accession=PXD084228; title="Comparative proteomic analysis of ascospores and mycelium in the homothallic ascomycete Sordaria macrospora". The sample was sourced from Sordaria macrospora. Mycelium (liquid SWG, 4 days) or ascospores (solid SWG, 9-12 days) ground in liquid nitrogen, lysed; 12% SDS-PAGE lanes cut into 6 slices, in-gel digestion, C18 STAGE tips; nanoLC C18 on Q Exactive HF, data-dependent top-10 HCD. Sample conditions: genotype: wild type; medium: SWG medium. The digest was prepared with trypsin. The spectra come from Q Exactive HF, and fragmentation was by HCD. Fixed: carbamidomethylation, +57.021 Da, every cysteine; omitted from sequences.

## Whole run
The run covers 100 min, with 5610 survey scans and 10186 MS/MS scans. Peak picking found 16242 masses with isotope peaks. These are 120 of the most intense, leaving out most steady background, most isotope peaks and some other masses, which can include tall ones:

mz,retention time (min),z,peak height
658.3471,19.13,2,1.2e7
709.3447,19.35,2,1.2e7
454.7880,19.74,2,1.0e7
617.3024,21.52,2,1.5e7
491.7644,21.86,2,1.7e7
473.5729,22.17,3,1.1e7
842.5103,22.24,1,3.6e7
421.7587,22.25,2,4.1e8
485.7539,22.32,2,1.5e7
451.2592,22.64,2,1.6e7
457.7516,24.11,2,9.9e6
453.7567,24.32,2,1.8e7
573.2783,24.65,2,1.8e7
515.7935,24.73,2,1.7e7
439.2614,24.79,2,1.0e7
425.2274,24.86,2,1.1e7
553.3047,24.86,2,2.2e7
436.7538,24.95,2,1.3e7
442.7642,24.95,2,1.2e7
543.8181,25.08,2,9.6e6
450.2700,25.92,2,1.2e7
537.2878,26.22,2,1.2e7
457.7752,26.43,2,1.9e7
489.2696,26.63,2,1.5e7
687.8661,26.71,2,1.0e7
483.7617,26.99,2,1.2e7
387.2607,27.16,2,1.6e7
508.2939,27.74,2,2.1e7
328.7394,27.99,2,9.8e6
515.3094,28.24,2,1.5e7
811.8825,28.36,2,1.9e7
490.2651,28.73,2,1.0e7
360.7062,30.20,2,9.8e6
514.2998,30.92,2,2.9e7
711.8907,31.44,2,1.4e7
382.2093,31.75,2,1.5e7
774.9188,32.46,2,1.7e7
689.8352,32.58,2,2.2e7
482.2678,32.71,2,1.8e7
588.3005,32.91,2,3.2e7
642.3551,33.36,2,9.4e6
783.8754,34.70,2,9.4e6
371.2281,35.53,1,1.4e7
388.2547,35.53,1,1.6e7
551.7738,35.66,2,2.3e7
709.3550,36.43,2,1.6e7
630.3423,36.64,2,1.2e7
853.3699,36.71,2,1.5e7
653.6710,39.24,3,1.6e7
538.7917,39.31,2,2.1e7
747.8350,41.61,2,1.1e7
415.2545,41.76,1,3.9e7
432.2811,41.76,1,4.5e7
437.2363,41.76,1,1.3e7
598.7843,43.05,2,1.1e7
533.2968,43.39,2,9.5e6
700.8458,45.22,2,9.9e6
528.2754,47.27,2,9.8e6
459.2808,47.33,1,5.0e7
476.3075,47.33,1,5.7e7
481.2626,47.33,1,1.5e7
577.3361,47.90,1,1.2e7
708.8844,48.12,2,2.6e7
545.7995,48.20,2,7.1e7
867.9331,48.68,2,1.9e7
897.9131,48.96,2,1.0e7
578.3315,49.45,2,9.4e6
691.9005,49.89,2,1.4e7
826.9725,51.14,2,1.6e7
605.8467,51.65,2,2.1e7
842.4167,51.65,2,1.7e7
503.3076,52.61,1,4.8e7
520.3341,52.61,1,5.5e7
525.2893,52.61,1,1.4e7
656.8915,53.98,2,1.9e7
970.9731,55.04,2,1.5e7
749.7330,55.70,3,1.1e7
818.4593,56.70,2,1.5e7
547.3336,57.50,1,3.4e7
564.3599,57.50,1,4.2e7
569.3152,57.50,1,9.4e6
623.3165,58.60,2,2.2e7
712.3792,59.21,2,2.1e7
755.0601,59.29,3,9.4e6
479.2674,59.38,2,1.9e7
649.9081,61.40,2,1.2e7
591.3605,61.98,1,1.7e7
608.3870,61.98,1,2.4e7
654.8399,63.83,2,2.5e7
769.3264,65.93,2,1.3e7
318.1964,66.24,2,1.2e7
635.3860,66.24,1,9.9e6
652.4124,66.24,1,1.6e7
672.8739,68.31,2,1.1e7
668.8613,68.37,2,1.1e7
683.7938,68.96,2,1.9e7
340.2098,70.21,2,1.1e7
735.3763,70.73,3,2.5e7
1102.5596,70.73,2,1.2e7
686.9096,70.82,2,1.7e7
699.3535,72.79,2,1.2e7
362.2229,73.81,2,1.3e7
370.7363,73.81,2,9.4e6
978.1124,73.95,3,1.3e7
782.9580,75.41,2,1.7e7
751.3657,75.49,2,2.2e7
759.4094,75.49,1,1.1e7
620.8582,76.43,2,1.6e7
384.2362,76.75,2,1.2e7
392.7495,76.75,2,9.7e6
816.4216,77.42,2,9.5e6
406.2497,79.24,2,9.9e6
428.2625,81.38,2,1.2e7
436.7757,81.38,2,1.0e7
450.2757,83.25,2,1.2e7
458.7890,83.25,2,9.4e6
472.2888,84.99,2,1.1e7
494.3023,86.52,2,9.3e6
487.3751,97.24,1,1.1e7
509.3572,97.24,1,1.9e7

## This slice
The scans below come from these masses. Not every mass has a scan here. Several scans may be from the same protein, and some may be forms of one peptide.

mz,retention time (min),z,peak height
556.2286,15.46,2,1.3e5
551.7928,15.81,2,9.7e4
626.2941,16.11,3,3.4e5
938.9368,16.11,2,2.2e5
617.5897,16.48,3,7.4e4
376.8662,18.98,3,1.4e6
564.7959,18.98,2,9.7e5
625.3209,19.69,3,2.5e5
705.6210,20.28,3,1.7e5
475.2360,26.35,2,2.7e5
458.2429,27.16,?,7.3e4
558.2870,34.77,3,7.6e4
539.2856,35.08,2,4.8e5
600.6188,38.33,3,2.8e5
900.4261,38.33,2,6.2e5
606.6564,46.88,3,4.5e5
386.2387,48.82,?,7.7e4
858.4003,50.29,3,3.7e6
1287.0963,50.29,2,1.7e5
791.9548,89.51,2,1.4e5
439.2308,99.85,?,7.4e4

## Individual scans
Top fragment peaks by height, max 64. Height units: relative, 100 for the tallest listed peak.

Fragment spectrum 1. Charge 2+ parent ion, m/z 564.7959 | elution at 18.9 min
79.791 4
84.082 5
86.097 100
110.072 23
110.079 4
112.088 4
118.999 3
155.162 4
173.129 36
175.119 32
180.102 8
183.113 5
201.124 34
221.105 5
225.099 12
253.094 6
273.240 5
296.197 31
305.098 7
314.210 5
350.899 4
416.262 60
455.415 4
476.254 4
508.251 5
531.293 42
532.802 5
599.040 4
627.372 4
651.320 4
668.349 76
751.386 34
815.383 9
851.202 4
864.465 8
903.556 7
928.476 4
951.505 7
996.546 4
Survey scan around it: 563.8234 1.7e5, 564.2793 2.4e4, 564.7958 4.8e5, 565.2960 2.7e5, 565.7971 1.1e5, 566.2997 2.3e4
What each peak is: y1 (175.12), y4 (416.26), y5 (531.29), y6 (668.35), y7 (815.38), y8 (928.48), y9^2 (508.25), b2 (201.12), b3 (314.21), y6-NH3 (651.32), y7-CH4SO (751.39), y8-CH4SO (864.47), y9-CH4SO (951.51), y9-CH4SO^2 (476.25), b2-H2O (183.11), b3-H2O (296.20), a2 (173.13), internal-HD-CO (225.10), internal-HD (253.09), immonium L/I (86.10), immonium H (110.07), immonium R-NH3 (112.09)
Rank 1: ISLM[Oxidation]HDGLAR, 0.99
Source protein: 40S ribosomal protein S12 (SMACR_02194, A0A8S8ZUY9)

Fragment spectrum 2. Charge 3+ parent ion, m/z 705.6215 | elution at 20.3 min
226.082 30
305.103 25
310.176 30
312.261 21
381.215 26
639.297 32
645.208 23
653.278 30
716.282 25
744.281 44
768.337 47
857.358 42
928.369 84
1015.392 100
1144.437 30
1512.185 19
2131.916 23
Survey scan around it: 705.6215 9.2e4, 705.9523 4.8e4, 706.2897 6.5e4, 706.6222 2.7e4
What each peak is: y2 (310.18), y3 (381.22), y5 (639.30), y6 (768.34), y7 (928.37), y8 (1015.39), y9 (1144.44), b5 (645.21), b6 (744.28), b7 (857.36), a6 (716.28)
Rank 1: EAHM[Oxidation]CVLNESCEEEAYK, 0.99
Source protein: 40S ribosomal protein S12 (SMACR_02194, A0A8S8ZUY9)

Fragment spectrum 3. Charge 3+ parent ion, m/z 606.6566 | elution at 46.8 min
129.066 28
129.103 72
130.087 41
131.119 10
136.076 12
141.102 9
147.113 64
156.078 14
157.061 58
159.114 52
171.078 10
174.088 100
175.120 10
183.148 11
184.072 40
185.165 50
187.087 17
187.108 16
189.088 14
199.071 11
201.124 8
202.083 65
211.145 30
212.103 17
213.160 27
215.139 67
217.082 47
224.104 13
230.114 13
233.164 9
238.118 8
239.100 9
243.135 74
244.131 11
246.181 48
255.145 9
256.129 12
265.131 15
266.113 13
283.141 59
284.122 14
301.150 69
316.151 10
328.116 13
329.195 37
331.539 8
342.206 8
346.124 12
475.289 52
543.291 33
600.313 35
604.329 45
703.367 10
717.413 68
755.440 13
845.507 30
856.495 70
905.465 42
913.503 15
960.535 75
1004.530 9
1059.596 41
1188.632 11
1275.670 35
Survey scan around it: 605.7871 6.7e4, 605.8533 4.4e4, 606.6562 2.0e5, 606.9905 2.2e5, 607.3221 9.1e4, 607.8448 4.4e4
What each peak is: y1 (147.11), y2 (246.18), y4 (475.29), y5 (604.33), y6 (717.41), y7 (845.51), y8 (960.54), y9 (1059.60), y10 (1188.63), y11 (1275.67), b2 (202.08), b3 (301.15), y1-H2O (129.10), y1-NH3 (130.09), b2-H2O (184.07), b3-H2O (283.14), b3-NH3 (284.12), a2 (174.09), internal-SV-CO (159.11), internal-VL-CO (185.17), internal-SV (187.11), internal-ES-CO (189.09), internal-ES-H2O (199.07), internal-TQ-H2O (212.10), internal-VL (213.16), internal-LE-CO (215.14), internal-ES (217.08), internal-TQ (230.11), internal-LE (243.14), internal-DK (244.13), internal-SEV (316.15), internal-ESE-H2O (328.12), internal-ESE (346.12)
Rank 1: NSVLESEVDKLETQVK, 0.99
Source protein: Tropomyosin (SMACR_07536, A0A8S9A0W7)

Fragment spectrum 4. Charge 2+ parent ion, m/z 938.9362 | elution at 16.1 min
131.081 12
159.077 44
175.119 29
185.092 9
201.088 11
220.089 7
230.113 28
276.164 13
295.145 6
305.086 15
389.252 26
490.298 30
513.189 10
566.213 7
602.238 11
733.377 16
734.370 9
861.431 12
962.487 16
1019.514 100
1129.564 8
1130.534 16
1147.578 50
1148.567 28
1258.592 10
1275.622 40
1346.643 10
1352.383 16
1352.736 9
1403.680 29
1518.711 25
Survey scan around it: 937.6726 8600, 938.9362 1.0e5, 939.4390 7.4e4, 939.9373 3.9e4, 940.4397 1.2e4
What each peak is: y1 (175.12), y2 (276.16), y3 (389.25), y4 (490.30), y6 (733.38), y7 (861.43), y8 (962.49), y9 (1019.51), y10 (1147.58), y11 (1275.62), y12 (1346.64), y13 (1403.68), y14 (1518.71), b2 (159.08), b3 (230.11), b7 (602.24), y10-H2O (1129.56), y10-NH3 (1130.53), y11-NH3 (1258.59), b6-H2O (513.19), a2 (131.08), internal-AE (201.09)
Rank 1: SAAEDGAQQGTQNETLTR, 0.99
Source protein: Tropomyosin (SMACR_07536, A0A8S9A0W7)

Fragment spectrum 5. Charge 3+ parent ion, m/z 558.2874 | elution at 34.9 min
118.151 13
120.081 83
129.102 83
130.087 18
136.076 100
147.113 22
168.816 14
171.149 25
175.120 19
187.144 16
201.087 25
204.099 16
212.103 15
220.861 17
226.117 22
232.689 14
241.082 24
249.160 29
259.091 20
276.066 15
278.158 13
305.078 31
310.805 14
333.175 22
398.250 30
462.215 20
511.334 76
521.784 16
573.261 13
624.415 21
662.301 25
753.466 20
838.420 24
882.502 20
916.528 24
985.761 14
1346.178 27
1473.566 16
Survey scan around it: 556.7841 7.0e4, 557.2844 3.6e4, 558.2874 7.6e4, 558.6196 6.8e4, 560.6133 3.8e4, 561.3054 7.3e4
What each peak is: y1 (147.11), y3 (333.18), y4 (462.22), y6 (662.30), b3 (398.25), b4 (511.33), b5 (624.42), b6 (753.47), b7 (882.50), y1-H2O (129.10), y1-NH3 (130.09), y5-H2O (573.26)
Rank 1: RLQLLEEEAEEADK, 0.99
Source protein: Tropomyosin (SMACR_07536, A0A8S9A0W7)

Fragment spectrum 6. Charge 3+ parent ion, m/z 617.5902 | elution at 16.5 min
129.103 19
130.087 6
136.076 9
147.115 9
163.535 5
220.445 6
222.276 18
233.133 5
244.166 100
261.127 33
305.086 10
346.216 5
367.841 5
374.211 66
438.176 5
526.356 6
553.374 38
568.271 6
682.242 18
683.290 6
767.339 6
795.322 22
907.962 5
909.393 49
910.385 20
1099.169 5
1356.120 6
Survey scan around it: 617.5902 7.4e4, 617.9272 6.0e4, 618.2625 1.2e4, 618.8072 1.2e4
What each peak is: y1 (147.12), y5 (568.27), y6 (683.29), y8 (909.39), b5 (438.18), b7 (682.24), b8 (795.32), y1-H2O (129.10), y1-NH3 (130.09), immonium Y (136.08)
Rank 1: AGGHDEDLM[Oxidation]PEDNSGYK, 0.90
Source protein: Rho GDP-dissociation inhibitor (SMACR_04679, A0A8S8ZS16)

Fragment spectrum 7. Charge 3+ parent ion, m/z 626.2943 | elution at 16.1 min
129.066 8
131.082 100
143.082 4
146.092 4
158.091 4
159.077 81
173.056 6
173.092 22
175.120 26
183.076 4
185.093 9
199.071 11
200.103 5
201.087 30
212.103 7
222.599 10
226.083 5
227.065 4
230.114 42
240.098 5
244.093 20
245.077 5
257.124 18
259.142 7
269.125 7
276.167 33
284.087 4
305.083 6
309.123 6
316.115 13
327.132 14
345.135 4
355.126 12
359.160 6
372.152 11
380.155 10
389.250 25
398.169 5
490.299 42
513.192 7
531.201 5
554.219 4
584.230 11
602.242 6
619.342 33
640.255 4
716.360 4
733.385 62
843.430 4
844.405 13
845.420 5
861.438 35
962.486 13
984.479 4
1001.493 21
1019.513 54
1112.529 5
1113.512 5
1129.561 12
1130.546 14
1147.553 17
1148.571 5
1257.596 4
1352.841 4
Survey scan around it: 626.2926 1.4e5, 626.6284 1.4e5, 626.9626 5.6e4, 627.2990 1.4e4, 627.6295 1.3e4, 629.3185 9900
The same neutral mass as scan 4, at another charge and at about the same time. Shared peaks include that scan's y1, y2, y3, y4, y6, y7, y8 and y9.
What each peak is: y1 (175.12), y2 (276.17), y3 (389.25), y4 (490.30), y5 (619.34), y6 (733.39), y7 (861.44), y8 (962.49), y9 (1019.51), b2 (159.08), b3 (230.11), b4 (359.16), b6 (531.20), b7 (602.24), y1-NH3 (158.09), y2-NH3 (259.14), y6-NH3 (716.36), y7-H2O (843.43), y10-H2O (1129.56), y10-NH3 (1130.55), b3-H2O (212.10), b6-H2O (513.19), b7-H2O (584.23), a2 (131.08), internal-GA (129.07), internal-AA (143.08), internal-DG (173.06), internal-AE-CO (173.09), internal-AE-H2O (183.08), internal-AQ (200.10), internal-AE (201.09), internal-NE-H2O (226.08), internal-ED-H2O (227.07), internal-NE (244.09), internal-ED (245.08), internal-QQ (257.12), internal-AED (316.12), internal-QNE (372.15)
Rank 1: SAAEDGAQQGTQNETLTR, 0.99
Source protein: Tropomyosin (SMACR_07536, A0A8S9A0W7)

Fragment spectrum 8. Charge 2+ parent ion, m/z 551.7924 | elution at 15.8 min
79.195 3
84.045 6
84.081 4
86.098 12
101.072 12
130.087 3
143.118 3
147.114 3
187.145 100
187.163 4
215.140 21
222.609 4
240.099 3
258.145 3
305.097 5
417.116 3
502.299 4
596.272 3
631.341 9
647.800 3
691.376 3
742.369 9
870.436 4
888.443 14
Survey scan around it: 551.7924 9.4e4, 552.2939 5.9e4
What each peak is: y1 (147.11), y4 (502.30), y5 (631.34), y7 (888.44), b2 (215.14), y1-NH3 (130.09), y2-NH3 (258.15), y6-NH3 (742.37), y7-H2O (870.44), a2 (187.15), immonium E-H2O (84.05), immonium K-NH3 (84.08), immonium L/I (86.10), immonium Q (101.07)
Rank 1: TLEQENLQK, 0.99
Source protein: Tropomyosin (SMACR_07536, A0A8S9A0W7)

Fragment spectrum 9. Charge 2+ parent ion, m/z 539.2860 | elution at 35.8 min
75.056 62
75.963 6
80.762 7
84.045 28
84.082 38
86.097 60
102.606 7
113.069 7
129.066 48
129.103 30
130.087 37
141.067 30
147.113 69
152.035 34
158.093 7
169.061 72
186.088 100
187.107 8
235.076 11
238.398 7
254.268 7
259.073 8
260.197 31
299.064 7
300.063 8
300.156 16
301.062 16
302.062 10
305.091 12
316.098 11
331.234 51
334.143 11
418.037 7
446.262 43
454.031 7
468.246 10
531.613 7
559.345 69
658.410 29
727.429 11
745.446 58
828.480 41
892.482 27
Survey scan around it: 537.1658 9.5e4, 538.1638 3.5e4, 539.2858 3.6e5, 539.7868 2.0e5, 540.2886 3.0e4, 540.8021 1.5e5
What each peak is: y1 (147.11), y2 (260.20), y3 (331.23), y4 (446.26), y5 (559.35), y6 (658.41), y7 (745.45), y8 (892.48), b2 (186.09), y1-H2O (129.10), y1-NH3 (130.09), y7-H2O (727.43), y8-CH4SO (828.48), b2-NH3 (169.06), b3-NH3 (316.10), a2 (158.09), internal-SV (187.11), internal-M[Oxidation]S (235.08), internal-LDA (300.16), internal-M[Oxidation]SV (334.14), immonium Q-NH3 (84.05), immonium K-NH3 (84.08), immonium L/I (86.10)
Rank 1: GQM[Oxidation]SVLDALK, 0.99
Source protein: 40S ribosomal protein S12 (SMACR_02194, A0A8S8ZUY9)

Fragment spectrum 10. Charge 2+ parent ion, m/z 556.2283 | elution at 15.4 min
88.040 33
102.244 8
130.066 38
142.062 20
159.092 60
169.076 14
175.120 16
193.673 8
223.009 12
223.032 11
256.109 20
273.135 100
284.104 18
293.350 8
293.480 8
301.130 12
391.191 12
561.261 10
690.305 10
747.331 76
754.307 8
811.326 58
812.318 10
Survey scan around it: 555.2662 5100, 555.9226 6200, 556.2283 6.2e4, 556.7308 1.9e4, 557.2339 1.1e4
What each peak is: y1 (175.12), y3 (391.19), y6 (754.31), y7 (811.33), b2 (301.13), y5-CH4SO (561.26), y6-CH4SO (690.31), y7-CH4SO (747.33), b2-NH3 (284.10), a2 (273.14), immonium W (159.09)
Rank 1: NWGEM[Oxidation]SSER, 0.99
Source protein: 40S ribosomal protein S12 (SMACR_02194, A0A8S8ZUY9)

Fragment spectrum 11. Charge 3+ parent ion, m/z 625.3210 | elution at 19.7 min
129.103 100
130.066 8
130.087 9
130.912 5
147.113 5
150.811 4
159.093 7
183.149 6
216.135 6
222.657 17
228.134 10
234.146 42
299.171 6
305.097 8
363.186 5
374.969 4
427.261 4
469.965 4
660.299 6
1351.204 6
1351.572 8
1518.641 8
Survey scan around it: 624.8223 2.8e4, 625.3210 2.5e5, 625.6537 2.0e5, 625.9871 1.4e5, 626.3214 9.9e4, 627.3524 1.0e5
What each peak is: y1 (147.11), y2 (234.15), y3 (363.19), b4 (427.26), y1-H2O (129.10), y1-NH3 (130.09), y2-H2O (216.14), y5-NH3 (660.30), internal-VQA (299.17), immonium W (159.09)
Rank 1: KVQALEQERDQWESK, 0.90
Source protein: Tropomyosin (SMACR_07536, A0A8S9A0W7)

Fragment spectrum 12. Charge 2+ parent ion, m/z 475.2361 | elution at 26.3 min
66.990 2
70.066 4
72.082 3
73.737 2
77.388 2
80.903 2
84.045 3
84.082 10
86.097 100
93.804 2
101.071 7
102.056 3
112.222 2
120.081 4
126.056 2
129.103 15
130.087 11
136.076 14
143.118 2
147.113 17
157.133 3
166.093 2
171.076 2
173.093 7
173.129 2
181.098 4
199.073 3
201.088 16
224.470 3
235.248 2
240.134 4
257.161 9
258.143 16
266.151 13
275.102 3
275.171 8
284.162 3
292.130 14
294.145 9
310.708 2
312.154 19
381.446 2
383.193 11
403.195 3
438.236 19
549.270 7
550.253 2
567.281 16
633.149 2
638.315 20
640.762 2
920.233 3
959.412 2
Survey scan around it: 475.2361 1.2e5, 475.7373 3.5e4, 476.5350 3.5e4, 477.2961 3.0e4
What each peak is: y1 (147.11), y2 (275.17), y3 (438.24), y4 (567.28), y5 (638.32), b2 (199.07), b3 (312.15), b4 (383.19), y1-H2O (129.10), y1-NH3 (130.09), y2-H2O (257.16), y2-NH3 (258.14), y4-H2O (549.27), y4-NH3 (550.25), b3-H2O (294.15), a1 (84.05), a2 (171.08), a3 (284.16), internal-AE-CO (173.09), internal-AE (201.09), internal-YQ (292.13), immonium K-NH3 (84.08), immonium L/I (86.10), immonium Q (101.07), immonium E (102.06), immonium Y (136.08)
Rank 1: [Gln->pyro-Glu]-QSLAEYQK, 0.99
Source protein: Rho GDP-dissociation inhibitor (SMACR_04679, A0A8S8ZS16)

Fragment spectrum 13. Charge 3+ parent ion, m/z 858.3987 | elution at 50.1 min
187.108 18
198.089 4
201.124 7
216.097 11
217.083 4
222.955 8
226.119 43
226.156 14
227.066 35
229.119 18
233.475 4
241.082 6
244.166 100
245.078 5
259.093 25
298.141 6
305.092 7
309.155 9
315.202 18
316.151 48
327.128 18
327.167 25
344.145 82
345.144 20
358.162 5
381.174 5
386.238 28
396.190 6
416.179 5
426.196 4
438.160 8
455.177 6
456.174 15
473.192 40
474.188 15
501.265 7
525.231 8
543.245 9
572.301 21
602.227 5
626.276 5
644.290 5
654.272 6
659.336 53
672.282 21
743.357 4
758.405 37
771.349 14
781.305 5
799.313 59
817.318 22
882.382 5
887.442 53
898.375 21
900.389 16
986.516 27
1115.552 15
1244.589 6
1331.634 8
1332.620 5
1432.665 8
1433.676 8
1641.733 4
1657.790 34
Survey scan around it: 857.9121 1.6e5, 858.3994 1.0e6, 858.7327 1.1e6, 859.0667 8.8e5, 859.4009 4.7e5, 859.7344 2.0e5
What each peak is: y2 (244.17), y3 (315.20), y4 (386.24), y5 (501.27), y6 (572.30), y7 (659.34), y8 (758.41), y9 (887.44), y10 (986.52), y11 (1115.55), y12 (1244.59), y13 (1331.63), y14 (1432.67), y16 (1657.79), b2 (245.08), b3 (344.15), b4 (473.19), b5 (602.23), b7 (817.32), y2-H2O (226.16), b2-H2O (227.07), b4-H2O (455.18), b7-H2O (799.31), b8-H2O (898.38), a2 (217.08), a3 (316.15), internal-VS (187.11), internal-TV (201.12), internal-NT (216.10), internal-PQ (226.12), internal-VE (229.12), internal-EE-H2O (241.08), internal-EE (259.09), internal-PQT-H2O (309.16), internal-PQT (327.17), internal-VEE (358.16), internal-PQTSEE (672.28), y14+i (1433.68)
Rank 1: [Acetyl]-SDVEENTVPQTSEEVEVSADAAPK, 0.99
Source protein: 40S ribosomal protein S12 (SMACR_02194, A0A8S8ZUY9)

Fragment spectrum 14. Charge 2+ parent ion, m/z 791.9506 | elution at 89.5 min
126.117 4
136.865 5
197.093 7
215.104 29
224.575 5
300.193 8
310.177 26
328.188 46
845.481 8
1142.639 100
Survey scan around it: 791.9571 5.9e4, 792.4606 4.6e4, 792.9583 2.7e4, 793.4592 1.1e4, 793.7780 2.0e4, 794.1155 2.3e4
What each peak is: y8 (845.48), y11 (1142.64), b2 (215.10), b3 (328.19), b2-H2O (197.09), b3-H2O (310.18), a3 (300.19)
Rank 1: [Acetyl]-ATLIPSIACLGVIGR, 0.90
Source protein: Sedlin (SMACR_06185, A0A8S8ZVD8)

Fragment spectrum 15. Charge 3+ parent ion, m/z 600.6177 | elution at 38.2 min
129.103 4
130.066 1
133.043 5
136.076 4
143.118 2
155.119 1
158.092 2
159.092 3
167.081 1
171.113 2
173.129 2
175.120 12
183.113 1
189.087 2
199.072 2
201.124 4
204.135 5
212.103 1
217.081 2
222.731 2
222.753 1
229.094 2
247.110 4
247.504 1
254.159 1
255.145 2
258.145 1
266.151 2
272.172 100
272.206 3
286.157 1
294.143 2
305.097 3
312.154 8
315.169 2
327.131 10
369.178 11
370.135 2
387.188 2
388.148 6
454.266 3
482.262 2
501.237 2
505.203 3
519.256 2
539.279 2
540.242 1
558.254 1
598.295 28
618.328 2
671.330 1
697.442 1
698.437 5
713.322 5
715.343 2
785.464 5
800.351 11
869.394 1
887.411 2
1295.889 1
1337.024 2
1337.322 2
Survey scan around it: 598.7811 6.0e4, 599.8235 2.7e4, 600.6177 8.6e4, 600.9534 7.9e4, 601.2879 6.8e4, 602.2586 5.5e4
What each peak is: y1 (175.12), y2 (272.17), y4 (501.24), y5 (598.30), y6 (713.32), y7 (800.35), b2 (217.08), b4 (387.19), b8 (671.33), b10 (887.41), y1-NH3 (158.09), y2-NH3 (255.15), b2-H2O (199.07), b3-H2O (312.15), b4-H2O (369.18), b5-H2O (482.26), b6-H2O (539.28), b10-H2O (869.39), a2 (189.09), internal-LG-CO (143.12), internal-LG (171.11), internal-SL-CO (173.13), internal-SL-H2O (183.11), internal-SL (201.12), internal-PN (212.10), internal-SLG (258.15), internal-DPN (327.13)
Rank 1: ESLGLGGGTDLSDPNDPR, 0.99
Source protein: Rho GDP-dissociation inhibitor (SMACR_04679, A0A8S8ZS16)

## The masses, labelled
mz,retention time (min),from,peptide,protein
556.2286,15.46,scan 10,NWGEM[Oxidation]SSER,40S ribosomal protein S12 (A0A8S8ZUY9)
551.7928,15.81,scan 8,TLEQENLQK,Tropomyosin (A0A8S9A0W7)
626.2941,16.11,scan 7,SAAEDGAQQGTQNETLTR,Tropomyosin (A0A8S9A0W7)
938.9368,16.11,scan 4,SAAEDGAQQGTQNETLTR,Tropomyosin (A0A8S9A0W7)
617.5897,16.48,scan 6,AGGHDEDLM[Oxidation]PEDNSGYK,Rho GDP-dissociation inhibitor (A0A8S8ZS16)
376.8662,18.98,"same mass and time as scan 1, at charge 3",ISLM[Oxidation]HDGLAR,40S ribosomal protein S12 (A0A8S8ZUY9)
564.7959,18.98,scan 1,ISLM[Oxidation]HDGLAR,40S ribosomal protein S12 (A0A8S8ZUY9)
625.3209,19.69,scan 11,KVQALEQERDQWESK,Tropomyosin (A0A8S9A0W7)
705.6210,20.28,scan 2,EAHM[Oxidation]CVLNESCEEEAYK,40S ribosomal protein S12 (A0A8S8ZUY9)
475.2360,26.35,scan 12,[Gln->pyro-Glu]-QSLAEYQK,Rho GDP-dissociation inhibitor (A0A8S8ZS16)
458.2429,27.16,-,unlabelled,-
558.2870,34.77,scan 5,RLQLLEEEAEEADK,Tropomyosin (A0A8S9A0W7)
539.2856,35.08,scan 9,GQM[Oxidation]SVLDALK,40S ribosomal protein S12 (A0A8S8ZUY9)
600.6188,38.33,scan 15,ESLGLGGGTDLSDPNDPR,Rho GDP-dissociation inhibitor (A0A8S8ZS16)
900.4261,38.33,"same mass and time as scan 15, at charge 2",ESLGLGGGTDLSDPNDPR,Rho GDP-dissociation inhibitor (A0A8S8ZS16)
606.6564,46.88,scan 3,NSVLESEVDKLETQVK,Tropomyosin (A0A8S9A0W7)
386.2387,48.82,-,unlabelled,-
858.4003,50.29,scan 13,[Acetyl]-SDVEENTVPQTSEEVEVSADAAPK,40S ribosomal protein S12 (A0A8S8ZUY9)
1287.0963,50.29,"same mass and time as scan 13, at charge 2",[Acetyl]-SDVEENTVPQTSEEVEVSADAAPK,40S ribosomal protein S12 (A0A8S8ZUY9)
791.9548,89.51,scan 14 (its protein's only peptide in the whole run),[Acetyl]-ATLIPSIACLGVIGR,Sedlin (A0A8S8ZVD8) (rests on one peptide)
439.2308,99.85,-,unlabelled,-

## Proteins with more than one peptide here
- Scans 1, 2, 9, 10 and 13: 5 peptides of 40S ribosomal protein S12 (SMACR_02194, A0A8S8ZUY9). These scans cover residues 2-35, 40-49, 62-78 and 129-137 of its 148 residues.
- Scans 3, 4, 5, 7, 8 and 11: 5 peptides of Tropomyosin (SMACR_07536, A0A8S9A0W7). These scans cover residues 31-39, 50-65, 69-100 and 122-136 of its 161 residues.
- Scans 6, 12 and 15: 3 peptides of Rho GDP-dissociation inhibitor (SMACR_04679, A0A8S8ZS16). These scans cover residues 2-18, 24-31 and 44-61 of its 201 residues.